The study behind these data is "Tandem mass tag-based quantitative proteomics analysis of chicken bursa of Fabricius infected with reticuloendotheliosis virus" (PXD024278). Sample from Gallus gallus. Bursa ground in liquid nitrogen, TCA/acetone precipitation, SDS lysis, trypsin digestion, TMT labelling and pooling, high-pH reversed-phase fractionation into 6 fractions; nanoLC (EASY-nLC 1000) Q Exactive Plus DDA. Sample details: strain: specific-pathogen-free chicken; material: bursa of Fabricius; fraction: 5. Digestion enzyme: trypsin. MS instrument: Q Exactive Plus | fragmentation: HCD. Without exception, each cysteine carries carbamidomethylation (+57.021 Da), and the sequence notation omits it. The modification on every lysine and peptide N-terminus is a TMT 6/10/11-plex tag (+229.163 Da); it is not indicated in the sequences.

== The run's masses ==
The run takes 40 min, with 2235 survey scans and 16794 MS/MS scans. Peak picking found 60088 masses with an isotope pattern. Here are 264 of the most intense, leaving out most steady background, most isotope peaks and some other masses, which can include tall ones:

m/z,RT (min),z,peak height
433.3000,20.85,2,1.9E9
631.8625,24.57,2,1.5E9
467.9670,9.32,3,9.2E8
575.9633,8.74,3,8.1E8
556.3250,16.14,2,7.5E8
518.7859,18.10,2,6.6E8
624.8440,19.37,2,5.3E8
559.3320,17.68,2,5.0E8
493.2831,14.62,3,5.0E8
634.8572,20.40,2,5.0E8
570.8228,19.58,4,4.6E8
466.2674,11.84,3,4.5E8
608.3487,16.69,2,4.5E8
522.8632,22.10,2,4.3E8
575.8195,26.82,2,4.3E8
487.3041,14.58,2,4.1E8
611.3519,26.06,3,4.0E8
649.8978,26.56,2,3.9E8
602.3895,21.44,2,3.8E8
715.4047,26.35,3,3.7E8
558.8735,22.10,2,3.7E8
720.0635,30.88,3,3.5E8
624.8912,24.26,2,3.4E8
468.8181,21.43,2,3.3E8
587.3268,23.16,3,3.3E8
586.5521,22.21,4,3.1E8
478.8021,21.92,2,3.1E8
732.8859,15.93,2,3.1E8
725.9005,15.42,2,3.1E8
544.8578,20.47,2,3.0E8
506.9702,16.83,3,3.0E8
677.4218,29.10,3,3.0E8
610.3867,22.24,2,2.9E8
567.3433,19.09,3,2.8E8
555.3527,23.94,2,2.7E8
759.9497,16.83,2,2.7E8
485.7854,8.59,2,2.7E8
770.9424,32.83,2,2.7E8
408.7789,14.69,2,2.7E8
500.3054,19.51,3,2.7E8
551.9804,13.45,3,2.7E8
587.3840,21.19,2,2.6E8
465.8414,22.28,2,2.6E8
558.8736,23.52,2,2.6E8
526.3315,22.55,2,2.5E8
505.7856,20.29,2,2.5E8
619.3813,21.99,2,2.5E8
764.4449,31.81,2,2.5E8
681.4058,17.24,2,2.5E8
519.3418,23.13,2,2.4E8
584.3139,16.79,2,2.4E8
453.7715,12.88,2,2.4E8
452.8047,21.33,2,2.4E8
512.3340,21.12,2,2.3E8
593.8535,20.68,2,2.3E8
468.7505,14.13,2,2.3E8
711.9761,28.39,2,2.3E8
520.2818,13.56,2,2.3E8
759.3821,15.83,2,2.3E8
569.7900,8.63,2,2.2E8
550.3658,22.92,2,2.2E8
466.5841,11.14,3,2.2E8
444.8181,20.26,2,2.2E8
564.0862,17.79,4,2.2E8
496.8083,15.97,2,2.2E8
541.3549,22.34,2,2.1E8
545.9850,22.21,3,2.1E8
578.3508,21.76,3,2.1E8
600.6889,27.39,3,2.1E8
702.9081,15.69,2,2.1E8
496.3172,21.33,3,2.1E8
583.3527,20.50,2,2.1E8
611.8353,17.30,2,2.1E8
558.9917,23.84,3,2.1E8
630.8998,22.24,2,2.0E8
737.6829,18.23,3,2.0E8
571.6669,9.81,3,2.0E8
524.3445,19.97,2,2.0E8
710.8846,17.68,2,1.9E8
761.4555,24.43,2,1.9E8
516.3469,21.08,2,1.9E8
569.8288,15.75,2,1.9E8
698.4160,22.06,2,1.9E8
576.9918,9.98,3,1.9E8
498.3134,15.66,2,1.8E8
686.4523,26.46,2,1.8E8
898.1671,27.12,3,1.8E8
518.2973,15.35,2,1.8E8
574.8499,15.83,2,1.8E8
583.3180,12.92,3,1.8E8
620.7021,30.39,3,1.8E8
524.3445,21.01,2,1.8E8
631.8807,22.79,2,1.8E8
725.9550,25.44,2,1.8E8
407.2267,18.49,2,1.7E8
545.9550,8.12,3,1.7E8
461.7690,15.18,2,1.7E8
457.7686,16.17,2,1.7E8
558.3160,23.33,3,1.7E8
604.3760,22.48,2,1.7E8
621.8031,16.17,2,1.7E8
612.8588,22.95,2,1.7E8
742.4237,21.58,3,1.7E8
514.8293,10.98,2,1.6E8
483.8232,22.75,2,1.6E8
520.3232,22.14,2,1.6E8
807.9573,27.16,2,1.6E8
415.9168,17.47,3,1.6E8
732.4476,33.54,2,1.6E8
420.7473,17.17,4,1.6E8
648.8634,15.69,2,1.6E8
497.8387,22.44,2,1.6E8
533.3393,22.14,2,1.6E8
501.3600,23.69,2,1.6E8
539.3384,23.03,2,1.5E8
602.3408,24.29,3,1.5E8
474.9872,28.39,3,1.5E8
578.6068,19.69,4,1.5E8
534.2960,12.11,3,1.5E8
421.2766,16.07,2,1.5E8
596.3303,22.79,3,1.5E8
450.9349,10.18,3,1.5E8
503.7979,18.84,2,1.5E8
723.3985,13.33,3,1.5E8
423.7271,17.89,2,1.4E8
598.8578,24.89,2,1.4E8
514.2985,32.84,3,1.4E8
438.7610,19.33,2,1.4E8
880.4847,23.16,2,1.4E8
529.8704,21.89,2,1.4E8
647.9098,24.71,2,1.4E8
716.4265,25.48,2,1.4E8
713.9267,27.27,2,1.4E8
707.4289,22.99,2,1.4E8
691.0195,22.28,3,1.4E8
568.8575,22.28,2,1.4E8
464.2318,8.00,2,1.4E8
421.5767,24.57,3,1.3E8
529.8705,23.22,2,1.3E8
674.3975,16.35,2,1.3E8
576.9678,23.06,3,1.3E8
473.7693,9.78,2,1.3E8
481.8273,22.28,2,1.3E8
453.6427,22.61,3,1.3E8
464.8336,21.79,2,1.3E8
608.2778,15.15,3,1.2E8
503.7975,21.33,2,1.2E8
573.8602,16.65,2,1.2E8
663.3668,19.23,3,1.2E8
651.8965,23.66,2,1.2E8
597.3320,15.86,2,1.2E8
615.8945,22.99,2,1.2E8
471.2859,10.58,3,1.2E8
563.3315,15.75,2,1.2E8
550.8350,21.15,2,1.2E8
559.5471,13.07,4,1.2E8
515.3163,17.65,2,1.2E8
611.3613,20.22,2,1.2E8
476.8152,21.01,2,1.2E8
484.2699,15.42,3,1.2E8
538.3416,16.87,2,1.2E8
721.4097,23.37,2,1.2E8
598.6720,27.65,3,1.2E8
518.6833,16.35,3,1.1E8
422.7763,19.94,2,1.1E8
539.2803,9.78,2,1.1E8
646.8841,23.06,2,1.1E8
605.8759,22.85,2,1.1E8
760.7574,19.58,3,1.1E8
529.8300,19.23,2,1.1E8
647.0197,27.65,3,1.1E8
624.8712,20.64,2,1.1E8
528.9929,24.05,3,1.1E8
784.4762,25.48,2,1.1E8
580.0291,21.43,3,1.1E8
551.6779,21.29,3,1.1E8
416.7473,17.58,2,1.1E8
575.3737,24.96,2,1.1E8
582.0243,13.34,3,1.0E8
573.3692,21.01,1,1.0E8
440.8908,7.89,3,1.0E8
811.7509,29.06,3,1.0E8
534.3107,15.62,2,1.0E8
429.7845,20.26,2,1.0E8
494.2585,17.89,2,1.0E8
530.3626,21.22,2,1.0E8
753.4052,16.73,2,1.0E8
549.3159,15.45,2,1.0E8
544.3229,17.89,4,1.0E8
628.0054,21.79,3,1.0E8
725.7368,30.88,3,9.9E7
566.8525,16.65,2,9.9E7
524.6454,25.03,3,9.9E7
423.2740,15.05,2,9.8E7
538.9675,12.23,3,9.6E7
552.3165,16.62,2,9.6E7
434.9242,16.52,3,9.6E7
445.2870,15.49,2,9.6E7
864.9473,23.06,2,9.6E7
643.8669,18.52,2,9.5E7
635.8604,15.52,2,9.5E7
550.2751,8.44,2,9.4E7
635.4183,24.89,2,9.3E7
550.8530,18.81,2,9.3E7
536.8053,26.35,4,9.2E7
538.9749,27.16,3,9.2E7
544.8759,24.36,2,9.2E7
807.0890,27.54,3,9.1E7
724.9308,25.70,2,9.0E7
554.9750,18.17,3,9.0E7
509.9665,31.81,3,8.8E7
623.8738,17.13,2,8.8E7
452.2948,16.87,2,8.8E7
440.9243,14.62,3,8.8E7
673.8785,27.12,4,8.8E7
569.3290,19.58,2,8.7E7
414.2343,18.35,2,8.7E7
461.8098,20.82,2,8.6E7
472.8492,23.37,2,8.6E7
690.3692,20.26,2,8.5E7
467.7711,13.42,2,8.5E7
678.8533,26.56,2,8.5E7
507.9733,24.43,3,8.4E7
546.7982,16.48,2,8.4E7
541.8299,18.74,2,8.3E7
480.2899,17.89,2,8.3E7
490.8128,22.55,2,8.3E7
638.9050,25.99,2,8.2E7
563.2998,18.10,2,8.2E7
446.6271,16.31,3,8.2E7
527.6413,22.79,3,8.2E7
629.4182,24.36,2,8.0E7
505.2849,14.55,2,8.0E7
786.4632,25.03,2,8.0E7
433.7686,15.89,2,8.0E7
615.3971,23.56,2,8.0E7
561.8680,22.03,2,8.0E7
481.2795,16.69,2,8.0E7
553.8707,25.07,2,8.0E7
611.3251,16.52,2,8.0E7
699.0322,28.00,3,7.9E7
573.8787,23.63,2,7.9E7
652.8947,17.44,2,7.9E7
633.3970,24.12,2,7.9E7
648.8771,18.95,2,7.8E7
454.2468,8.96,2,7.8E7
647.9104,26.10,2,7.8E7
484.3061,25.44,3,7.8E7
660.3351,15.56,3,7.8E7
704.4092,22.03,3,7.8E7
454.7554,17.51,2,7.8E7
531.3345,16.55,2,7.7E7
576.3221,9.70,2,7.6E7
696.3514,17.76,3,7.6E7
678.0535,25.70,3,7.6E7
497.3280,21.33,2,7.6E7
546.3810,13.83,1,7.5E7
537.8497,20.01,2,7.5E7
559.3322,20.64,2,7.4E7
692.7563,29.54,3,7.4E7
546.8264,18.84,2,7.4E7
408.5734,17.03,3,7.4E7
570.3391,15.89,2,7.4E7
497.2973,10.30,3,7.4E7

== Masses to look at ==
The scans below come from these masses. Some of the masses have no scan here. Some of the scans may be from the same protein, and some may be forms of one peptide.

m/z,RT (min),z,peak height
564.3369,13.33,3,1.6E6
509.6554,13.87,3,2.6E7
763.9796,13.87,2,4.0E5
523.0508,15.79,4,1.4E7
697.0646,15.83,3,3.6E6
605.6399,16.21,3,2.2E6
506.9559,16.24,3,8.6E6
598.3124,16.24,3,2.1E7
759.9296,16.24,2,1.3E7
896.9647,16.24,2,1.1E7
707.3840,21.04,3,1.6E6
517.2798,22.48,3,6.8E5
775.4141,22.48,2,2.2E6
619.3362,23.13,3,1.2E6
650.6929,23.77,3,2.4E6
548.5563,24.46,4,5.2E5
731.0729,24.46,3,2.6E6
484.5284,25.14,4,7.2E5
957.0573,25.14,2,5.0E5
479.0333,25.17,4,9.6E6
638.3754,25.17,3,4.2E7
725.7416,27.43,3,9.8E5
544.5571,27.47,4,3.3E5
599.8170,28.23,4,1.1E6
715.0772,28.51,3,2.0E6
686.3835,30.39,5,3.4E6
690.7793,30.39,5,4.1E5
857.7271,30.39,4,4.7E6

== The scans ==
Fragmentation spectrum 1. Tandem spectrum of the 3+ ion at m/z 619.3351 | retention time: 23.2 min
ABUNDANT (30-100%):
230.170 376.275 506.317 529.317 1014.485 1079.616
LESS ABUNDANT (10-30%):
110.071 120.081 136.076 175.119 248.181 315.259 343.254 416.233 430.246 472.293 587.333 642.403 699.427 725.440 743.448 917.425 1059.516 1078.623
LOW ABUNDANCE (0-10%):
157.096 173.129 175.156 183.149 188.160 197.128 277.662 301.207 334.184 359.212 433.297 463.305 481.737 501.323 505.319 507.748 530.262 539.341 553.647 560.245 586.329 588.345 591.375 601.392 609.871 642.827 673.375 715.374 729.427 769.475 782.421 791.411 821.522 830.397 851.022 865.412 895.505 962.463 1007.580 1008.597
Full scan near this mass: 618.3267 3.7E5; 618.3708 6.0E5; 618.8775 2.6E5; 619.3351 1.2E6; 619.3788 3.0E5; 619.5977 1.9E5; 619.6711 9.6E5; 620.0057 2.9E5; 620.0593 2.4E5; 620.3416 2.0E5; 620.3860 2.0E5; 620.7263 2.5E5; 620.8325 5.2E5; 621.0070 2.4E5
Sequence: AEVITVPSDENSPIR (very strong)
Protein: Enhanced level of genomic instability gene 1 (ATAD5, G1UCX5)
Assignments: 175.12 -> y_1, 230.17 -> intact tag, 301.21 -> b_1, 430.25 -> b_2, 472.29 -> y_4, 501.32 -> a_3, 507.75 -> y_9 2+, 529.32 -> b_3, 586.33 -> y_5, 642.40 -> b_4, 715.37 -> y_6, 725.44 -> b_5-H2O, 743.45 -> b_5, 830.40 -> y_7, 917.43 -> y_8, 1008.60 -> b_8-H2O, 1014.49 -> y_9

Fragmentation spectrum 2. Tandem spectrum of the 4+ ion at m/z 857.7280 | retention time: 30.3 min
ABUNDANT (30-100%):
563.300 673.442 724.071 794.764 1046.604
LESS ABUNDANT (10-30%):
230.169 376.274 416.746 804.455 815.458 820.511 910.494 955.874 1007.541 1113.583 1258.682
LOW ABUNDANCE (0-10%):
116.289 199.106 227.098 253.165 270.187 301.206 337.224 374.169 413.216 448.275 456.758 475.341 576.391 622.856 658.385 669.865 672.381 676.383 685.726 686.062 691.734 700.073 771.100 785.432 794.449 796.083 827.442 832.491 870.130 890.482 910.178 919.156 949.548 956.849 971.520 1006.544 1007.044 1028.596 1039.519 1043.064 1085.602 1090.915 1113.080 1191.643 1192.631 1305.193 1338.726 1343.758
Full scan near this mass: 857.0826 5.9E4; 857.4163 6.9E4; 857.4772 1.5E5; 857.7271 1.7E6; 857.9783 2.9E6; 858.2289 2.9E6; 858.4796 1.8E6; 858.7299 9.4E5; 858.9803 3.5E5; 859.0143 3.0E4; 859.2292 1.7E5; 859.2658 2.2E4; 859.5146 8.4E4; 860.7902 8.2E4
Sequence: AFDLRPPFAVPEQKDPDPEFPTVK (very strong)
Protein: Phosphoglucomutase-2 (RCJMB04_33e1, Q5ZHU2)
Assignments: 199.11 -> PT internal, 230.17 -> intact tag, 301.21 -> b_1, 337.22 -> y_4 2+, 374.17 -> PEF internal, 376.27 -> y_1, 413.22 -> PPFA internal, 416.75 -> b_5 2+, 448.28 -> b_2, 456.76 -> b_6-NH3 2+, 475.34 -> y_2, 563.30 -> b_3, 576.39 -> y_3, 622.86 -> b_9 2+, 672.38 -> b_10 2+, 673.44 -> y_4, 676.38 -> b_4, 685.73 -> b_14 3+, 686.06 -> b_14 3+ iso1, 724.07 -> b_15 3+, 785.43 -> b_12 2+, 794.76 -> b_17 3+, 815.46 -> b_5-NH3, 820.51 -> y_5, 827.44 -> PEQKD internal, 832.49 -> b_5, 870.13 -> b_19 3+, 919.16 -> b_20 3+, 949.55 -> y_6, 955.87 -> y_21 3+, 1028.60 -> y_7-H2O, 1043.06 -> y_14 2+, 1046.60 -> y_7, 1085.60 -> b_15 2+, 1191.64 -> b_17 2+, 1258.68 -> y_9, 1343.76 -> b_10

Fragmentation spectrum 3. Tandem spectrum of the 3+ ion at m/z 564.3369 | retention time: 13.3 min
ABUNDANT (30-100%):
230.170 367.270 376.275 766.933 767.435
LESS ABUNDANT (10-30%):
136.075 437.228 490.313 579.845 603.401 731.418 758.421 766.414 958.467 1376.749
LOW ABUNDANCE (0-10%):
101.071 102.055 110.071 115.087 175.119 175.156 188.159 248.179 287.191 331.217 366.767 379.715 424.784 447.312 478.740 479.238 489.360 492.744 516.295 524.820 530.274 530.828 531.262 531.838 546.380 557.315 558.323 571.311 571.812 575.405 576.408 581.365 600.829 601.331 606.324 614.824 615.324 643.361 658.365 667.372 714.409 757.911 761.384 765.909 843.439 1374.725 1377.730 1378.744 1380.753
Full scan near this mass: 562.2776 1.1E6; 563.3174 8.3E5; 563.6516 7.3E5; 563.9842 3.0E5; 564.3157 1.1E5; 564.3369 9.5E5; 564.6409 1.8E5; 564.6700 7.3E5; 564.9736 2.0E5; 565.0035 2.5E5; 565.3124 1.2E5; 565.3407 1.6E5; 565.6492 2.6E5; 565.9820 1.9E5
Sequence: GGGELAEDKK (very strong)
Protein: Enhanced level of genomic instability gene 1 (ATAD5, G1UCX5)
Assignments: 102.06 -> imm. E, 230.17 -> intact tag, 287.19 -> b_1, 367.27 -> y_2 2+, 376.28 -> y_1, 424.78 -> y_3 2+, 524.82 -> y_5 2+, 530.27 -> b_4, 581.37 -> y_6 2+, 643.36 -> b_5, 658.37 -> b_9 2+, 843.44 -> b_7, 958.47 -> b_8

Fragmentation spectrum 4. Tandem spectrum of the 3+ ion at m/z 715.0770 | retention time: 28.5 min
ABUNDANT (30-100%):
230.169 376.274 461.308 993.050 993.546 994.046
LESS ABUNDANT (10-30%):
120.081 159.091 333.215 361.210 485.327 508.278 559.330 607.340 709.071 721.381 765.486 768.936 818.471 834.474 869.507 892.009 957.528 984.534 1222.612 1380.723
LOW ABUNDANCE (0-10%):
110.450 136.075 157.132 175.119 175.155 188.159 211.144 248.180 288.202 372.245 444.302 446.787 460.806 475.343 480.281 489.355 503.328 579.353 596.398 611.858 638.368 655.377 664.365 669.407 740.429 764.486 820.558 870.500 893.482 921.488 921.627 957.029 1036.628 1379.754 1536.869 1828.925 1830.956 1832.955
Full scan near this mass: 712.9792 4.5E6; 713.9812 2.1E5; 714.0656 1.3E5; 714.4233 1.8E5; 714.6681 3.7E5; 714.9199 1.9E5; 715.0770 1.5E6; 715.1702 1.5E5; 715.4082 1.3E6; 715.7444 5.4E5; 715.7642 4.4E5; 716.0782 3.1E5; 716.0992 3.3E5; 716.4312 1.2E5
Sequence: MFVGGLSWDTSKK (very strong)
Protein: Heterogeneous nuclear ribonucleoprotein A/B (HNRNPAB, A0A8V0YRG0)
Assignments: 120.08 -> imm. F, 159.09 -> imm. W, 230.17 -> intact tag, 333.22 -> a_1, 361.21 -> b_1, 376.27 -> y_1, 461.31 -> y_4 2+, 480.28 -> a_2, 508.28 -> b_2, 579.35 -> a_3, 607.34 -> b_3, 611.86 -> y_6 2+, 655.38 -> y_7 2+, 664.37 -> b_4, 709.07 -> p-H2O 3+, 721.38 -> b_5, 740.43 -> y_9 2+, 768.94 -> y_10 2+, 818.47 -> y_11 2+, 820.56 -> y_3, 834.47 -> b_6, 892.01 -> y_12 2+, 921.49 -> b_7, 921.63 -> y_4, 1036.63 -> y_5, 1222.61 -> b_9, 1536.87 -> y_10

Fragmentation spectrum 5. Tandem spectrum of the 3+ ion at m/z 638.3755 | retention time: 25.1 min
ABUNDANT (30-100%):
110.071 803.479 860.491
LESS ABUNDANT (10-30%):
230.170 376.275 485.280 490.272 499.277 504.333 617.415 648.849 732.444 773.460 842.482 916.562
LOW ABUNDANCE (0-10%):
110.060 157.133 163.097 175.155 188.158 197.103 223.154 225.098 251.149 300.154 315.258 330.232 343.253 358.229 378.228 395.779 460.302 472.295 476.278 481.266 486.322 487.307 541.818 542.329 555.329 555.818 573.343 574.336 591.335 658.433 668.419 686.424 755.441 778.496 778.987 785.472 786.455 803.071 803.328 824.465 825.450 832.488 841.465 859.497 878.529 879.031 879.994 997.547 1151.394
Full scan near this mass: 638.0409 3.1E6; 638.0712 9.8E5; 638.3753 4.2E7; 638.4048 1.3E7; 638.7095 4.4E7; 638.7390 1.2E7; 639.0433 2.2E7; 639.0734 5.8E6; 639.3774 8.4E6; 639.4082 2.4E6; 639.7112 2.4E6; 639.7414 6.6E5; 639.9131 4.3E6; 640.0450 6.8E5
Sequence: IETLSSHIADIQK (very strong)
Protein: Lamin-B1 (LMNB1, P14731)
Assignments: 110.07 -> imm. H, 197.10 -> SH-CO internal, 223.15 -> HI-CO internal, 225.10 -> SH internal, 230.17 -> intact tag, 251.15 -> HI internal, 300.15 -> IAD internal, 315.26 -> a_1, 343.25 -> b_1, 376.28 -> y_1, 472.30 -> b_2, 486.32 -> y_2-H2O, 487.31 -> y_2-NH3, 490.27 -> b_7-H2O 2+, 499.28 -> b_7 2+, 504.33 -> y_2, 555.33 -> b_3-H2O, 555.82 -> b_8 2+, 573.34 -> b_3, 591.34 -> b_9 2+, 617.42 -> y_3, 648.85 -> b_10 2+, 658.43 -> a_4, 668.42 -> b_4-H2O, 686.42 -> b_4, 732.44 -> y_4, 755.44 -> b_5-H2O, 773.46 -> b_5, 785.47 -> y_5-H2O, 786.46 -> y_5-NH3, 803.48 -> y_5, 832.49 -> a_6, 842.48 -> b_6-H2O, 860.49 -> b_6, 916.56 -> y_6, 997.55 -> b_7

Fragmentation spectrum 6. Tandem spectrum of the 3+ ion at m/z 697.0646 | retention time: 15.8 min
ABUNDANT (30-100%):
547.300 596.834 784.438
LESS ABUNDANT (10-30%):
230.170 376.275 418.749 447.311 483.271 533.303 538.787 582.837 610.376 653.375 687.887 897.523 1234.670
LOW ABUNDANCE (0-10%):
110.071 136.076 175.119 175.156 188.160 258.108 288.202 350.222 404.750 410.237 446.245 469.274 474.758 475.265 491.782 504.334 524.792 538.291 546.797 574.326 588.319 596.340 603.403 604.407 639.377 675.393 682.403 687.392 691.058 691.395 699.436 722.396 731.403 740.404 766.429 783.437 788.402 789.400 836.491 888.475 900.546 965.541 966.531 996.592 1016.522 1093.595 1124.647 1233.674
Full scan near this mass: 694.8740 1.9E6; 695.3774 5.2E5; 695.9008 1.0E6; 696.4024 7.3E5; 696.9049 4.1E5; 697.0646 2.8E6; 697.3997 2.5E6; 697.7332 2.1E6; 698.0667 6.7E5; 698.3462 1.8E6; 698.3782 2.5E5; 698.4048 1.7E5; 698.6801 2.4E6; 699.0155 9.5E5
Sequence: LRAEHEQVLSSYAK (very strong)
Protein: Lamin-B1 (LMNB1, P14731)
Assignments: 110.07 -> imm. H, 136.08 -> imm. Y, 230.17 -> intact tag, 258.11 -> EQ internal, 350.22 -> b_4 2+, 376.28 -> y_1, 410.24 -> b_5-NH3 2+, 418.75 -> b_5 2+, 447.31 -> y_2, 474.76 -> b_6-NH3 2+, 483.27 -> b_6 2+, 538.29 -> b_7-H2O 2+, 538.79 -> b_7-NH3 2+, 547.30 -> b_7 2+, 588.32 -> b_8-NH3 2+, 596.83 -> b_8 2+, 610.38 -> y_3, 653.38 -> b_9 2+, 682.40 -> b_4-NH3, 687.89 -> b_10-H2O 2+, 691.06 -> p-H2O 3+, 691.40 -> p-NH3 3+, 699.44 -> b_4, 731.40 -> b_11-H2O 2+, 740.40 -> b_11 2+, 766.43 -> y_5-H2O, 784.44 -> y_5, 836.49 -> b_5, 897.52 -> y_6, 965.54 -> b_6, 996.59 -> y_7, 1093.60 -> b_7, 1124.65 -> y_8

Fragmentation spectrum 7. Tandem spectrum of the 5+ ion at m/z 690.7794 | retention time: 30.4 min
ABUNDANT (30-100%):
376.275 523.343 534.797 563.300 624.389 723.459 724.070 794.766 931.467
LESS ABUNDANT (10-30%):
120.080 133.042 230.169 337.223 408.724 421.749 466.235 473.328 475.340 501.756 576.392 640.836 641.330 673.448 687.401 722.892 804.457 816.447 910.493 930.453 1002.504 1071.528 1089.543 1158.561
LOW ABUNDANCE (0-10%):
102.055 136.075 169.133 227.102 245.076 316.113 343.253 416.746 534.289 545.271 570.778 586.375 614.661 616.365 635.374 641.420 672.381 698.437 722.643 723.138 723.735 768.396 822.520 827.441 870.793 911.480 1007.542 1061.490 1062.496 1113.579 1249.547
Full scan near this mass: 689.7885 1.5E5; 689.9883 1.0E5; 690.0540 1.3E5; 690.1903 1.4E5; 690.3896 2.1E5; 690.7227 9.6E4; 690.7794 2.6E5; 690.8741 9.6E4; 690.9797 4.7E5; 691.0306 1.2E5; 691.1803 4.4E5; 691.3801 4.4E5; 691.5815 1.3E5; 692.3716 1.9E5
Sequence: AFDLRPPFAVPEQKDPDPEFPTVK + a sodium ion in place of a proton (+21.982 Da) (site open) (weak)
Protein: Phosphoglucomutase-2 (RCJMB04_33e1, Q5ZHU2), if the peptide is right
Assignments: 102.06 -> imm. E, 120.08 -> imm. F, 230.17 -> intact tag, 337.22 -> y_4 2+, 376.28 -> y_1, 416.75 -> b_5 2+, 475.34 -> y_2, 534.80 -> y_7 2+, 563.30 -> b_3, 576.39 -> y_3, 640.84 -> y_9 2+, 641.33 -> PFAVPE internal, 672.38 -> b_10 2+, 673.45 -> y_4, 724.07 -> b_15 3+, 794.77 -> b_17 3+, 827.44 -> PEQKD internal

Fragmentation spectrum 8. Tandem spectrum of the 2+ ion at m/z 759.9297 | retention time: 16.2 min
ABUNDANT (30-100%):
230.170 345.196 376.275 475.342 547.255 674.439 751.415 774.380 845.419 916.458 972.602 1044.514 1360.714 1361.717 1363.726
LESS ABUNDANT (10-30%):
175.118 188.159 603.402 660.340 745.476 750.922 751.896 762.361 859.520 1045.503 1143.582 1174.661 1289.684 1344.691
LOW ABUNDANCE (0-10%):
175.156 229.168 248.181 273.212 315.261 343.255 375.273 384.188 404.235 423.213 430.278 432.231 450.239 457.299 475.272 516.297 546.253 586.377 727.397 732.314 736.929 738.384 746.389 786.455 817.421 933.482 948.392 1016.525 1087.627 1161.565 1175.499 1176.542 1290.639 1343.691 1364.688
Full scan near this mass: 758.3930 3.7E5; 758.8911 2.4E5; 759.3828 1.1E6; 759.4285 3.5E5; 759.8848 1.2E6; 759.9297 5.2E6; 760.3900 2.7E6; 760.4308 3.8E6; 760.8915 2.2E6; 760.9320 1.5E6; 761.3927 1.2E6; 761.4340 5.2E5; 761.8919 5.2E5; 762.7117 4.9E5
Sequence: DSDLNAAQVK (very strong)
Protein: Lamin-B1 (LMNB1, P14731)
Assignments: 230.17 -> intact tag, 345.20 -> b_1, 376.28 -> y_1, 404.24 -> a_2, 432.23 -> b_2, 475.34 -> y_2, 547.26 -> b_3, 586.38 -> y_3-NH3, 603.40 -> y_3, 660.34 -> b_4, 674.44 -> y_4, 745.48 -> y_5, 746.39 -> a_5, 750.92 -> p-H2O 2+, 751.42 -> p-NH3 2+, 774.38 -> b_5, 817.42 -> a_6, 845.42 -> b_6, 859.52 -> y_6, 916.46 -> b_7, 972.60 -> y_7, 1016.53 -> a_8, 1044.51 -> b_8, 1087.63 -> y_8, 1143.58 -> b_9, 1174.66 -> y_9

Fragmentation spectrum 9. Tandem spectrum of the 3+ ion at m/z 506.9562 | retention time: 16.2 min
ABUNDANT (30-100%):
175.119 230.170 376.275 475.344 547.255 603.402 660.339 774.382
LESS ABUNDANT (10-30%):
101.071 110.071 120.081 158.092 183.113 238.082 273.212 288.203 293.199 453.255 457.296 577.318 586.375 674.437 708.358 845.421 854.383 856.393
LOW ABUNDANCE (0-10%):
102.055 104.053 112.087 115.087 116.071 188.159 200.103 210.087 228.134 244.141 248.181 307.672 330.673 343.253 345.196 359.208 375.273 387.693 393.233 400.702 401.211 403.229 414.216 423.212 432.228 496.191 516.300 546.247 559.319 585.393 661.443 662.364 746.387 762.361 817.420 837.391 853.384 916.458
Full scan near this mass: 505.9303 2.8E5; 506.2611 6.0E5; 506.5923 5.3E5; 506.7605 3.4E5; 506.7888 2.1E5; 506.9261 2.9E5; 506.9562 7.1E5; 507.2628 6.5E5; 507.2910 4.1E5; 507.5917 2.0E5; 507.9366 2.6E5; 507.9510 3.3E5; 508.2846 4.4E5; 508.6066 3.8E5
The same neutral mass as scan 8, at another charge and at about the same time. The peaks in common include scan 8's b_4, b_5, b_6, b_7, y_1, y_2, y_3 and y_4.
Sequence: DSDLNAAQVK (very strong)
Protein: Lamin-B1 (LMNB1, P14731)
Assignments: 101.07 -> imm. Q, 200.10 -> AQ internal, 228.13 -> LN internal, 230.17 -> intact tag, 345.20 -> b_1, 376.28 -> y_1, 414.22 -> b_2-H2O, 432.23 -> b_2, 475.34 -> y_2, 547.26 -> b_3, 585.39 -> y_3-H2O, 586.38 -> y_3-NH3, 603.40 -> y_3, 660.34 -> b_4, 674.44 -> y_4, 746.39 -> a_5, 774.38 -> b_5, 817.42 -> a_6, 845.42 -> b_6, 916.46 -> b_7

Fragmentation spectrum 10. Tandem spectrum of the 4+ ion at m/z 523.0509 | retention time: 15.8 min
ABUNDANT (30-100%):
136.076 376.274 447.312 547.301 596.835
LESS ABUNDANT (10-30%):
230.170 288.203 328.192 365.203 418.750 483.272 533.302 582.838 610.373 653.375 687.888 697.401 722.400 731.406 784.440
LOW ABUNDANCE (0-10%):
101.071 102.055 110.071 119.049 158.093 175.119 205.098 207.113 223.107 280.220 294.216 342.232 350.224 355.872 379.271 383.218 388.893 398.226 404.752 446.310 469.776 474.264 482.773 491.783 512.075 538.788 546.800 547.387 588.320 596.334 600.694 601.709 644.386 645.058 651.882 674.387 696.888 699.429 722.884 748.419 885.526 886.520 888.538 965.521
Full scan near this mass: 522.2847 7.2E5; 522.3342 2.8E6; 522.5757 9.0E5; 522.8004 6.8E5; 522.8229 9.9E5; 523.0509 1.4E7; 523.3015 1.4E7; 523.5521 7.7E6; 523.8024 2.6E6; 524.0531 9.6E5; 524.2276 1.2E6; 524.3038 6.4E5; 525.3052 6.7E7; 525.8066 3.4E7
Same neutral mass as scan 6, at another charge and at about the same time. The peaks in common include that scan's b_6 2+, b_7 2+, b_8 2+, b_9 2+, y_1, y_2, y_3 and y_5.
Sequence: LRAEHEQVLSSYAK (very strong)
Protein: Lamin-B1 (LMNB1, P14731)
Assignments: 101.07 -> imm. Q, 102.06 -> imm. E, 110.07 -> imm. H, 136.08 -> imm. Y, 230.17 -> intact tag, 350.22 -> b_4 2+, 365.20 -> b_7 3+, 376.27 -> y_1, 398.23 -> b_8 3+, 418.75 -> b_5 2+, 447.31 -> y_2, 474.26 -> b_6-H2O 2+, 483.27 -> b_6 2+, 538.79 -> b_7-NH3 2+, 547.30 -> b_7 2+, 588.32 -> b_8-NH3 2+, 596.84 -> b_8 2+, 610.37 -> y_3, 653.38 -> b_9 2+, 687.89 -> b_10-H2O 2+, 696.89 -> b_10 2+, 697.40 -> y_4, 699.43 -> b_4, 731.41 -> b_11-H2O 2+, 784.44 -> y_5, 965.52 -> b_6

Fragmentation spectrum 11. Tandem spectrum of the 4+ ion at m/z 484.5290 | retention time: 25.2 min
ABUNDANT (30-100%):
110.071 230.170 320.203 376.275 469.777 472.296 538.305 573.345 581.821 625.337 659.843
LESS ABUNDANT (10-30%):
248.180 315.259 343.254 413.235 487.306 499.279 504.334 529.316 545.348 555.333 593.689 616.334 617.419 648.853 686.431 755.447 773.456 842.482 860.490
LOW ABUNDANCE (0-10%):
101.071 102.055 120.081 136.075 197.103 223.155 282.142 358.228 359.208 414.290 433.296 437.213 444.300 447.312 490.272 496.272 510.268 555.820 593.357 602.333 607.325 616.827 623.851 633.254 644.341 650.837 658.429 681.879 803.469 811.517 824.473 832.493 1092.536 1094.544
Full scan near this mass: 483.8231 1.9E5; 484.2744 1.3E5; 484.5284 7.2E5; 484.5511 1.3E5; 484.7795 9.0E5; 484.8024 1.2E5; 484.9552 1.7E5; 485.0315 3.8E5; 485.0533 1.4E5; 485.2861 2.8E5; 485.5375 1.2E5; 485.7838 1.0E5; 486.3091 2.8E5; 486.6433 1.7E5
Against scan 5, the neutral mass is about 21.98 Da heavier. The peaks in common include scan 5's b_4, b_5, b_6, b_7 2+, b_8 2+, y_1, y_2 and y_3. Moved by the same mass, divided by the ion's charge: scan 5's b_10 2+ to 659.84.
Sequence: IETLSSHIADIQK plus a sodium ion in place of a proton (+21.982 Da), site not determined (strong)
Protein: Lamin-B1 (LMNB1, P14731)
Assignments: 101.07 -> imm. Q, 102.06 -> imm. E, 110.07 -> imm. H, 230.17 -> intact tag, 315.26 -> a_1, 343.25 -> b_1, 359.21 -> y_7 3+, 376.28 -> y_1, 413.24 -> y_5 2+, 444.30 -> a_2, 469.78 -> y_6 2+, 472.30 -> b_2, 487.31 -> y_2-NH3, 490.27 -> b_7-H2O 2+, 499.28 -> b_7 2+, 504.33 -> y_2, 538.31 -> y_7 2+, 545.35 -> a_3, 555.33 -> b_3-H2O, 555.82 -> b_8 2+, 573.35 -> b_3, 581.82 -> y_8 2+, 616.33 -> y_9-H2O 2+, 616.83 -> y_9-NH3 2+, 617.42 -> y_3, 625.34 -> y_9 2+, 650.84 -> b_10-H2O 2+, 658.43 -> a_4, 659.84 -> b_10 2+, 681.88 -> y_10 2+, 686.43 -> b_4, 755.45 -> b_5-H2O, 773.46 -> b_5, 832.49 -> a_6, 842.48 -> b_6-H2O, 860.49 -> b_6

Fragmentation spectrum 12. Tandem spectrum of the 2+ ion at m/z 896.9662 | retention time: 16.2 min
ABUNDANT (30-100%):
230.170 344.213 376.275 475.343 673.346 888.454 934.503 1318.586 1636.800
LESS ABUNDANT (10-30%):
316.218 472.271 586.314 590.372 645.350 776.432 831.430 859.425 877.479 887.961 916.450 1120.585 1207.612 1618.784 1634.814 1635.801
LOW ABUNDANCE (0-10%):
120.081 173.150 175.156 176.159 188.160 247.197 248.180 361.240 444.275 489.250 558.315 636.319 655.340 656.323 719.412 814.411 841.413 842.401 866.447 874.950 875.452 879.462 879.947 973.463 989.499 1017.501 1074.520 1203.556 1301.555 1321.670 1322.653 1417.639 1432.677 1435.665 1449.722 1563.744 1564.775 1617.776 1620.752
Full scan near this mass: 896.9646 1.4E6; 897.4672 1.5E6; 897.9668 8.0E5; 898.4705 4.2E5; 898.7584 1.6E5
Sequence: NQNSWGTGEDVK (very strong)
Protein: Lamin-B1 (LMNB1, P14731)
Assignments: 230.17 -> intact tag, 316.22 -> a_1, 344.21 -> b_1, 376.28 -> y_1, 444.28 -> a_2, 472.27 -> b_2, 475.34 -> y_2, 558.32 -> a_3, 586.31 -> b_3, 590.37 -> y_3, 645.35 -> a_4, 655.34 -> b_4-H2O, 656.32 -> b_4-NH3, 673.35 -> b_4, 719.41 -> y_4, 776.43 -> y_5, 831.43 -> a_5, 841.41 -> b_5-H2O, 842.40 -> b_5-NH3, 859.43 -> b_5, 877.48 -> y_6, 887.96 -> p-H2O 2+, 888.45 -> p-NH3 2+, 916.45 -> b_6, 934.50 -> y_7, 989.50 -> a_7, 1017.50 -> b_7, 1074.52 -> b_8, 1120.59 -> y_8, 1203.56 -> b_9, 1207.61 -> y_9, 1301.56 -> b_10-NH3, 1318.59 -> b_10, 1321.67 -> y_10, 1417.64 -> b_11, 1432.68 -> y_11-NH3, 1449.72 -> y_11

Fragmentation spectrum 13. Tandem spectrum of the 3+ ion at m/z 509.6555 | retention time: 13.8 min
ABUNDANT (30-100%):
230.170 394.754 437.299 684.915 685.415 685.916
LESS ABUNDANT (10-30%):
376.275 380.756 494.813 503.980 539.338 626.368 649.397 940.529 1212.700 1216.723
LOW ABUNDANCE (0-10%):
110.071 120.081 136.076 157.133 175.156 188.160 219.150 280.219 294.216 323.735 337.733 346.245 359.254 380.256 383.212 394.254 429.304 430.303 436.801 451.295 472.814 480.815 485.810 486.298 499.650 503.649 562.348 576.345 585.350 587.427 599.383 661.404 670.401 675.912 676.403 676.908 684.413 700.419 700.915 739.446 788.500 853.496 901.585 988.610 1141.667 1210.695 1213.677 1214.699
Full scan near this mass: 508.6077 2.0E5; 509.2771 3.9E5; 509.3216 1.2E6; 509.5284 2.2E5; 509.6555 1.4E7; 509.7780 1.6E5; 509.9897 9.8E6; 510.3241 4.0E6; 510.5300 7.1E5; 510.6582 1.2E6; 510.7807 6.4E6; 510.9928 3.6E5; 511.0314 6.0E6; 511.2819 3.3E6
Sequence: KSNISYK (very strong)
Protein: FACT complex subunit (A0A8V0X2U7)
Assignments: 136.08 -> imm. Y, 230.17 -> intact tag, 294.22 -> b_1 2+, 337.73 -> b_2 2+, 376.28 -> y_1, 394.75 -> b_3 2+, 451.30 -> b_4 2+, 485.81 -> b_5-H2O 2+, 486.30 -> b_5-NH3 2+, 494.81 -> b_5 2+, 503.65 -> p-H2O 3+, 503.98 -> p-NH3 3+, 539.34 -> y_2, 576.35 -> b_6 2+, 587.43 -> b_1, 626.37 -> y_3, 739.45 -> y_4, 788.50 -> b_3, 853.50 -> y_5, 901.59 -> b_4, 940.53 -> y_6, 988.61 -> b_5

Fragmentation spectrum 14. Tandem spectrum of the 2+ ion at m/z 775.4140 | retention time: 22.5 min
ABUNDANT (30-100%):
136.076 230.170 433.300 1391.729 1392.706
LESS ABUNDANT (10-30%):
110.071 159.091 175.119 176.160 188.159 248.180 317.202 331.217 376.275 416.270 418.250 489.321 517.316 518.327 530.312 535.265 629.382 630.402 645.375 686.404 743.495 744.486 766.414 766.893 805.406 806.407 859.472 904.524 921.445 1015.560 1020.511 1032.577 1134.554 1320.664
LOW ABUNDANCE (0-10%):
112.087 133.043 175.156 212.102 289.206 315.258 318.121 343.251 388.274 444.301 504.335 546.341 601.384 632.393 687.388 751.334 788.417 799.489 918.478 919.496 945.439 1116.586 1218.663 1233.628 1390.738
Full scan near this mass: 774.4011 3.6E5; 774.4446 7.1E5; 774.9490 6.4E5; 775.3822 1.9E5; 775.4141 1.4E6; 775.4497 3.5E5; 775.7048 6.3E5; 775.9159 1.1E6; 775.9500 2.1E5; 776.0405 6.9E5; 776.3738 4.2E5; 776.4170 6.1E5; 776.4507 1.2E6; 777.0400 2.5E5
Sequence: SVNVGLSELSCR (very strong)
Protein: FACT complex subunit (A0A8V0X2U7)
Assignments: 112.09 -> imm. R-NH3, 133.04 -> imm. C(cam), 175.12 -> y_1, 230.17 -> intact tag, 289.21 -> a_1, 317.20 -> b_1, 318.12 -> y_2-NH3, 388.27 -> a_2, 416.27 -> b_2, 530.31 -> b_3, 535.27 -> y_4, 601.38 -> a_4, 629.38 -> b_4, 686.40 -> b_5, 751.33 -> y_6, 766.41 -> p-H2O 2+, 766.89 -> p-NH3 2+, 799.49 -> b_6, 921.45 -> y_8, 1015.56 -> b_8, 1020.51 -> y_9, 1134.55 -> y_10, 1233.63 -> y_11

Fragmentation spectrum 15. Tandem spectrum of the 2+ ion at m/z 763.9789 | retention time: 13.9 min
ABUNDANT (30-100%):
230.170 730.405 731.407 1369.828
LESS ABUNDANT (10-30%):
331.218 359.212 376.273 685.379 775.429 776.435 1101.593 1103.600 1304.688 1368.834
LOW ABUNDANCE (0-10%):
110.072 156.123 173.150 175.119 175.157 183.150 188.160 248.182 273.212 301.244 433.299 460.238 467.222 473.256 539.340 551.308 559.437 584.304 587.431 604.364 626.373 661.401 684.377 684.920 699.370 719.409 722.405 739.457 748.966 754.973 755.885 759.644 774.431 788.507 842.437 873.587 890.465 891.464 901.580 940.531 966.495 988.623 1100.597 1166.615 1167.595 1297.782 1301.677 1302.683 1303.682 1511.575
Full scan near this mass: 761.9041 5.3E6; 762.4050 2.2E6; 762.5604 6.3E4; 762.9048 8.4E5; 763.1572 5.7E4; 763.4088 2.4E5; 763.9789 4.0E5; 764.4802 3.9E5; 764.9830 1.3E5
The same neutral mass as scan 13, in a different charge state and at about the same time. Recurring here: scan 13's b_3, b_4, b_5, y_1, y_2, y_3, y_4 and y_6.
Sequence: KSNISYK (strong)
Protein: FACT complex subunit (A0A8V0X2U7)
Assignments: 230.17 -> intact tag, 376.27 -> y_1, 539.34 -> y_2, 559.44 -> a_1, 587.43 -> b_1, 626.37 -> y_3, 739.46 -> y_4, 754.97 -> p-H2O 2+, 788.51 -> b_3, 901.58 -> b_4, 940.53 -> y_6, 988.62 -> b_5

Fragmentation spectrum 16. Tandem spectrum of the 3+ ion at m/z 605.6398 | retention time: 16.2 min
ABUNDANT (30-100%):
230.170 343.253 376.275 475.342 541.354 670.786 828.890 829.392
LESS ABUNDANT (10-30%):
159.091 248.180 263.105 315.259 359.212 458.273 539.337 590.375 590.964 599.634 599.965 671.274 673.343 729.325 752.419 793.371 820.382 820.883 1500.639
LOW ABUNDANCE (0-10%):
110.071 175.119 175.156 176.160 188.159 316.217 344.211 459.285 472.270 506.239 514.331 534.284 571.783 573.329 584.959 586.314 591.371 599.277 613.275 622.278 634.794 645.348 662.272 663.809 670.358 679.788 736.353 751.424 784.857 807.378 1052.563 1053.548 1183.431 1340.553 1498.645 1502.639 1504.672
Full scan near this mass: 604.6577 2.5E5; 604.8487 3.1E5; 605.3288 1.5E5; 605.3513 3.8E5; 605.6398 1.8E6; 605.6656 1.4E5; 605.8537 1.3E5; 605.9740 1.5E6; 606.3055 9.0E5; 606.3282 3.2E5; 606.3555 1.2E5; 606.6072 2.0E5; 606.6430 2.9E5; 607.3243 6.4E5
Against scan 12, the neutral mass is about 21.98 Da heavier. The peaks in common include that scan's b_1, b_2, b_3, b_4, y_1, y_2 and y_3. Shifted by that mass: scan 12's b_10 to 1340.55.
Sequence: NQNSWGTGEDVK and a sodium ion in place of a proton (+21.982 Da), position not fixed by the fragments (strong)
Protein: Lamin-B1 (LMNB1, P14731)
Assignments: 159.09 -> imm. W, 230.17 -> intact tag, 316.22 -> a_1, 344.21 -> b_1, 376.28 -> y_1, 472.27 -> b_2, 475.34 -> y_2, 571.78 -> y_8 2+, 586.31 -> b_3, 590.38 -> y_3, 599.63 -> p-H2O 3+, 599.97 -> p-NH3 3+, 645.35 -> a_4, 663.81 -> y_10-NH3 2+, 673.34 -> b_4, 736.35 -> y_11 2+, 1340.55 -> b_10

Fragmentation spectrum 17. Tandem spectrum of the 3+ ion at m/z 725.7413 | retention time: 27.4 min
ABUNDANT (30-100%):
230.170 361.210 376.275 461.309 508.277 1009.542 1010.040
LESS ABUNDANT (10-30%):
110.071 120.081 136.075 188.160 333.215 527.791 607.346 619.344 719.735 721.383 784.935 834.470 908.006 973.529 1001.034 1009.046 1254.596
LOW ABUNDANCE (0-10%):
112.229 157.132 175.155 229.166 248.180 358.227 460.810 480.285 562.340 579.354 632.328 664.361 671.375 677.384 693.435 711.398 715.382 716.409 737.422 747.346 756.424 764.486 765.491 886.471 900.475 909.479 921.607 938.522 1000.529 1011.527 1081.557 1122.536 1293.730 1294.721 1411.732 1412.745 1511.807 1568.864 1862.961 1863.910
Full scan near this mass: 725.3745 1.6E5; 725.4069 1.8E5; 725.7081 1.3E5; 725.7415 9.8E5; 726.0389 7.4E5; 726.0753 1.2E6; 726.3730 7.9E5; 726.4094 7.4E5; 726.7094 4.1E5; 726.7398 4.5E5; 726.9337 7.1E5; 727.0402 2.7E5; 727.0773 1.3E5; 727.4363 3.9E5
Compared with scan 4, the neutral mass is about 31.99 Da heavier. The peaks in common include scan 4's b_2, b_3, b_4, b_5, b_6, y_1, y_4 and y_4 2+. Shifted by that mass, divided by the ion's charge: scan 4's b_9 to 1254.60, y_7 2+ to 671.38, y_9 2+ to 756.42, y_10 to 1568.86, y_10 2+ to 784.94.
Sequence: MFVGGLSW(diox)DTSKK (strong)
Protein: Heterogeneous nuclear ribonucleoprotein A/B (HNRNPAB, A0A8V0YRG0)
Assignments: 120.08 -> imm. F, 230.17 -> intact tag, 333.22 -> a_1, 361.21 -> b_1, 376.28 -> y_1, 461.31 -> y_4 2+, 480.29 -> a_2, 508.28 -> b_2, 579.35 -> a_3, 607.35 -> b_3, 619.34 -> y_6-NH3 2+, 664.36 -> b_4, 671.38 -> y_7 2+, 719.74 -> p-H2O 3+, 721.38 -> b_5, 756.42 -> y_9 2+, 784.94 -> y_10 2+, 834.47 -> b_6, 900.48 -> b_12 2+, 908.01 -> y_12 2+, 921.61 -> y_4, 1254.60 -> b_9, 1568.86 -> y_10

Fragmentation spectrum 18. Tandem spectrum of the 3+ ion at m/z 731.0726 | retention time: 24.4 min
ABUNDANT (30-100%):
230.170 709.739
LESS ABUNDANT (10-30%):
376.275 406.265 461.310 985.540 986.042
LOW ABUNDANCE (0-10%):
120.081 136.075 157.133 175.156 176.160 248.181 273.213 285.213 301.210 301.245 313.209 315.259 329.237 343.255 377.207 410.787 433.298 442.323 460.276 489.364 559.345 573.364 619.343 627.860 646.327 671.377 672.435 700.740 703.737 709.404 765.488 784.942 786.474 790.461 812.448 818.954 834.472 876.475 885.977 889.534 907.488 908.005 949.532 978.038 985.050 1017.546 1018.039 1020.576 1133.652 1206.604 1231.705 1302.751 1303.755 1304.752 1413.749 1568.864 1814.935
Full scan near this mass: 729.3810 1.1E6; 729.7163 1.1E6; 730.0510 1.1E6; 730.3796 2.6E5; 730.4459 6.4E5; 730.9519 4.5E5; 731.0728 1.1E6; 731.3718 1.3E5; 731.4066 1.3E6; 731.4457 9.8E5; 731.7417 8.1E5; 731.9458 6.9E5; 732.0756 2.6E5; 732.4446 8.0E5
Relative to scan 17, this peptide measures about 15.99 Da heavier. The peaks in common include that scan's y_1, y_4 2+, y_7 2+, y_10, y_10 2+ and y_12 2+. Shifted by that mass: that scan's b_1 to 377.21.
Sequence: M(ox)FVGGLSW(diox)DTSKK (strong)
Protein: Heterogeneous nuclear ribonucleoprotein A/B (HNRNPAB, A0A8V0YRG0)
Assignments: 120.08 -> imm. F, 230.17 -> intact tag, 376.28 -> y_1, 377.21 -> b_1, 410.79 -> y_3 2+, 460.28 -> b_2-CH4SO, 461.31 -> y_4 2+, 559.35 -> b_3-CH4SO, 619.34 -> y_6-NH3 2+, 627.86 -> y_6 2+, 671.38 -> y_7 2+, 709.74 -> p-CH4SO 3+, 784.94 -> y_10 2+, 786.47 -> b_6-CH4SO, 834.47 -> y_11 2+, 908.01 -> y_12 2+, 1206.60 -> b_9-CH4SO, 1568.86 -> y_10

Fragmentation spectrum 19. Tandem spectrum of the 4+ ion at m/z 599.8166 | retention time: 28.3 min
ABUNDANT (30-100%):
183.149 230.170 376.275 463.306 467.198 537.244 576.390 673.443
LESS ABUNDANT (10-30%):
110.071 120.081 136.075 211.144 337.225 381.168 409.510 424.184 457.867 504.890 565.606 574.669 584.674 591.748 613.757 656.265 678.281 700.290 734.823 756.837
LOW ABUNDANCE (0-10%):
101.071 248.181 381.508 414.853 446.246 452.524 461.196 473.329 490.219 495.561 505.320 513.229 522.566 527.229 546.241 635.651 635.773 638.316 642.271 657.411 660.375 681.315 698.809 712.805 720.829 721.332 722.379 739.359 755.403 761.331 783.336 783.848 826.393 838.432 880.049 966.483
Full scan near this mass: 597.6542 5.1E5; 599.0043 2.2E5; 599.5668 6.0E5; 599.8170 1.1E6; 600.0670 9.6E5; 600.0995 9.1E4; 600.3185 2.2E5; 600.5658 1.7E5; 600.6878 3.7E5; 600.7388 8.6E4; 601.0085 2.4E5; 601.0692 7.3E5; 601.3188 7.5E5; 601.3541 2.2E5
Sequence: unknown

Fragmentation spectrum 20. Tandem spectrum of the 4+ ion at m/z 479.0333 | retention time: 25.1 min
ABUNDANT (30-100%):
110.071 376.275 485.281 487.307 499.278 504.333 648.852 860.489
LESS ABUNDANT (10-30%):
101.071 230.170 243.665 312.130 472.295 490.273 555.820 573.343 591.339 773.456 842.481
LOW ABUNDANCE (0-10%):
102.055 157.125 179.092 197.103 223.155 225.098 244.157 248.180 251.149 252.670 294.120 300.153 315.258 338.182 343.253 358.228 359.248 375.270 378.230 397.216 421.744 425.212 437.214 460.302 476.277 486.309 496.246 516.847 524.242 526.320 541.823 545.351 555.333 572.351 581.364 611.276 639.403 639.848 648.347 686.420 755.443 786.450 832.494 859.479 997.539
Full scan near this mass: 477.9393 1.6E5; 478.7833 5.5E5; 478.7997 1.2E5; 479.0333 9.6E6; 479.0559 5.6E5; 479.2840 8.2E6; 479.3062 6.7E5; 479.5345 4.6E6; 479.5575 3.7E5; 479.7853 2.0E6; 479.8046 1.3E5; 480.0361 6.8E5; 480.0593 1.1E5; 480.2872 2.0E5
The same neutral mass as scan 5, at another charge and at about the same time. The peaks in common include that scan's b_6, b_7, b_7 2+, b_8 2+, b_9 2+, b_10 2+, y_1 and y_2.
Sequence: IETLSSHIADIQK (very strong)
Protein: Lamin-B1 (LMNB1, P14731)
Assignments: 101.07 -> imm. Q, 102.06 -> imm. E, 110.07 -> imm. H, 197.10 -> SH-CO internal, 223.16 -> HI-CO internal, 225.10 -> SH internal, 230.17 -> intact tag, 244.16 -> y_2-NH3 2+, 251.15 -> HI internal, 252.67 -> y_2 2+, 294.12 -> SSH-H2O internal, 300.15 -> IAD internal, 312.13 -> SSH internal, 315.26 -> a_1, 338.18 -> SHI internal, 343.25 -> b_1, 359.25 -> y_1-NH3, 376.28 -> y_1, 425.21 -> LSSH internal, 437.21 -> HIAD internal, 472.30 -> b_2, 487.31 -> y_2-NH3, 490.27 -> b_7-H2O 2+, 499.28 -> b_7 2+, 504.33 -> y_2, 545.35 -> a_3, 555.33 -> b_3-H2O, 555.82 -> b_8 2+, 573.34 -> b_3, 591.34 -> b_9 2+, 639.85 -> b_10-H2O 2+, 648.85 -> b_10 2+, 686.42 -> b_4, 755.44 -> b_5-H2O, 773.46 -> b_5, 786.45 -> y_5-NH3, 832.49 -> a_6, 842.48 -> b_6-H2O, 860.49 -> b_6, 997.54 -> b_7

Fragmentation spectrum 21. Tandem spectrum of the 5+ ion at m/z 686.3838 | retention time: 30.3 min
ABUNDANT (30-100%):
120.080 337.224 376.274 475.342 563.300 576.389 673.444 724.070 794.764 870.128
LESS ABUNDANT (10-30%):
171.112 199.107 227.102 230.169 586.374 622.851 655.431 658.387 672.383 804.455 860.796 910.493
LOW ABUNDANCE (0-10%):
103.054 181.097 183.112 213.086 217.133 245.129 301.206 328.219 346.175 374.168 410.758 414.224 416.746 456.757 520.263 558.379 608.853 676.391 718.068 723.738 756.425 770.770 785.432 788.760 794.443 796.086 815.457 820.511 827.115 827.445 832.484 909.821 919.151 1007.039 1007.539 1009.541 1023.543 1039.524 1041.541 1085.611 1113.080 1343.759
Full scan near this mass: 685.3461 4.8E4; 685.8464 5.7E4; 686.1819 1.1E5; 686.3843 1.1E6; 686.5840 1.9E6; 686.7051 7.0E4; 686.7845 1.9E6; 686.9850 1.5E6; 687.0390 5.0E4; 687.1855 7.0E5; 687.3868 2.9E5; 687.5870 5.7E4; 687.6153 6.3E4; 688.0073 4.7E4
The same neutral mass as scan 2, at another charge and at about the same time. Shared peaks include scan 2's b_19 3+, b_20 3+, y_1, y_2, y_3, y_4, y_4 2+ and y_5.
Sequence: AFDLRPPFAVPEQKDPDPEFPTVK (very strong)
Protein: Phosphoglucomutase-2 (RCJMB04_33e1, Q5ZHU2)
Assignments: 120.08 -> imm. F, 171.11 -> AV internal, 181.10 -> PT-H2O internal, 199.11 -> PT internal, 213.09 -> DP internal, 217.13 -> PF-CO internal, 227.10 -> PE internal, 230.17 -> intact tag, 245.13 -> PF internal, 301.21 -> b_1, 328.22 -> y_4-H2O 2+, 337.22 -> y_4 2+, 346.18 -> FPT internal, 374.17 -> PEF internal, 376.27 -> y_1, 410.76 -> y_5 2+, 416.75 -> b_5 2+, 456.76 -> b_6-NH3 2+, 475.34 -> y_2, 558.38 -> y_3-H2O, 563.30 -> b_3, 576.39 -> y_3, 622.85 -> b_9 2+, 655.43 -> y_4-H2O, 672.38 -> b_10 2+, 673.44 -> y_4, 724.07 -> b_15 3+, 756.43 -> b_16 3+, 785.43 -> b_12 2+, 794.76 -> b_17 3+, 815.46 -> b_5-NH3, 820.51 -> y_5, 827.12 -> b_18 3+, 827.45 -> PEQKD internal, 832.48 -> b_5, 870.13 -> b_19 3+, 919.15 -> b_20 3+, 1085.61 -> b_15 2+, 1343.76 -> b_10

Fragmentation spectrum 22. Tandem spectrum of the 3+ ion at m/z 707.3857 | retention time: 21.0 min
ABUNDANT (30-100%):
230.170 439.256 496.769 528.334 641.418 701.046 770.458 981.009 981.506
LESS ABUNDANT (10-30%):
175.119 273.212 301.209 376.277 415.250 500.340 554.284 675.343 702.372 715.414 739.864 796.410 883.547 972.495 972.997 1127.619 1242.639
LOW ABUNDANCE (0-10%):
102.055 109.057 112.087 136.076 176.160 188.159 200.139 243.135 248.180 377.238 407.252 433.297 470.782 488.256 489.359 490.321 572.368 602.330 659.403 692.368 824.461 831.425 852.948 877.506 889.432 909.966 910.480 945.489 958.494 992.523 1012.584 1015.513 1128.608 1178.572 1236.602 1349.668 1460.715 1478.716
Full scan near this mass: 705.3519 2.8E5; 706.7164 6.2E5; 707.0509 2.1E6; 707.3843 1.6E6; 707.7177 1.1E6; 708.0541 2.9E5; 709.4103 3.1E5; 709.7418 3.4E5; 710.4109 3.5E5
Sequence: ANLIELEDDSNSGKR selected as M+1 (very strong)
Protein: Kinase D interacting substrate 220 (KIDINS220, A0A8V0XI80)
Assignments: 102.06 -> imm. E, 112.09 -> imm. R-NH3, 175.12 -> y_1, 230.17 -> intact tag, 243.14 -> IE internal, 273.21 -> a_1, 301.21 -> b_1, 415.25 -> b_2, 439.26 -> y_6 2+, 488.26 -> y_7-NH3 2+, 496.77 -> y_7 2+, 500.34 -> a_3, 528.33 -> b_3, 554.28 -> y_8 2+, 572.37 -> y_3-NH3, 641.42 -> b_4, 659.40 -> y_4-NH3, 675.34 -> y_10 2+, 701.05 -> p-H2O 3+, 739.86 -> y_11 2+, 770.46 -> b_5, 796.41 -> y_12 2+, 852.95 -> y_13 2+, 877.51 -> y_6, 883.55 -> b_6, 909.97 -> y_14 2+, 992.52 -> y_7, 1012.58 -> b_7, 1127.62 -> b_8, 1236.60 -> y_9, 1242.64 -> b_9, 1349.67 -> y_10, 1460.72 -> y_11-H2O, 1478.72 -> y_11

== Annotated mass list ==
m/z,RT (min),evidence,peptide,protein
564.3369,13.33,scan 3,GGGELAEDKK,ATAD5
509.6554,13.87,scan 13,KSNISYK,FACT complex subunit (A0A8V0X2U7)
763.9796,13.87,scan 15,KSNISYK,FACT complex subunit (A0A8V0X2U7)
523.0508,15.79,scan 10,LRAEHEQVLSSYAK,LMNB1
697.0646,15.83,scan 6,LRAEHEQVLSSYAK,LMNB1
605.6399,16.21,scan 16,"NQNSWGTGEDVK plus a sodium ion in place of a proton (+21.982 Da), site not determined",LMNB1
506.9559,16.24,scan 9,DSDLNAAQVK,LMNB1
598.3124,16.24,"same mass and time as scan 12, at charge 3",NQNSWGTGEDVK,LMNB1
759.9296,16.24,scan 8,DSDLNAAQVK,LMNB1
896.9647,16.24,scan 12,NQNSWGTGEDVK,LMNB1
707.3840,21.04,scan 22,ANLIELEDDSNSGKR selected as M+1,KIDINS220
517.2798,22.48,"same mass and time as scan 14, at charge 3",SVNVGLSELSCR,FACT complex subunit (A0A8V0X2U7)
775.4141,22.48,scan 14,SVNVGLSELSCR,FACT complex subunit (A0A8V0X2U7)
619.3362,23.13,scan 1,AEVITVPSDENSPIR,ATAD5
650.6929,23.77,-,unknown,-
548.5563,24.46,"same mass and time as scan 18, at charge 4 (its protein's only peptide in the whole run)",M(ox)FVGGLSW(diox)DTSKK,HNRNPAB (rests on one peptide)
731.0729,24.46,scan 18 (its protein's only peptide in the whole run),M(ox)FVGGLSW(diox)DTSKK,HNRNPAB (rests on one peptide)
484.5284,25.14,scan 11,IETLSSHIADIQK with a sodium ion in place of a proton (+21.982 Da) (unlocalised),LMNB1
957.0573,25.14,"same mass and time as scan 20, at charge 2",IETLSSHIADIQK,LMNB1
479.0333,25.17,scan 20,IETLSSHIADIQK,LMNB1
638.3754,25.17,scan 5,IETLSSHIADIQK,LMNB1
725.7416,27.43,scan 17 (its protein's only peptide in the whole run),MFVGGLSW(diox)DTSKK,HNRNPAB (rests on one peptide)
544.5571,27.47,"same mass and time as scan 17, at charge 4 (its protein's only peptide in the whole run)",MFVGGLSW(diox)DTSKK,HNRNPAB (rests on one peptide)
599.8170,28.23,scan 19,unknown,-
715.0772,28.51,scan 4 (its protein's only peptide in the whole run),MFVGGLSWDTSKK,HNRNPAB (rests on one peptide)
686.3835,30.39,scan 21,AFDLRPPFAVPEQKDPDPEFPTVK,Phosphoglucomutase-2 (Q5ZHU2)
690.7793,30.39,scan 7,AFDLRPPFAVPEQKDPDPEFPTVK with a sodium ion in place of a proton (+21.982 Da) (unlocalised) (only a guess),"Phosphoglucomutase-2 (Q5ZHU2), if the peptide is right"
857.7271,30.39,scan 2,AFDLRPPFAVPEQKDPDPEFPTVK,Phosphoglucomutase-2 (Q5ZHU2)

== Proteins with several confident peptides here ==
- Scans 1 and 3: 2 peptides of Enhanced level of genomic instability gene 1 (ATAD5, G1UCX5). These scans cover residues 153-162 and 599-613 of its 1816 residues.
- Scans 5, 6, 8, 9, 10, 11, 12, 16 and 20: 4 peptides of Lamin-B1 (LMNB1, P14731). These scans cover residues 109-122, 124-133, 299-311 and 516-527 of its 584 residues.
- Scans 13, 14 and 15: 2 peptides of FACT complex subunit (A0A8V0X2U7). These scans cover residues 49-60 and 173-179 of its 642 residues.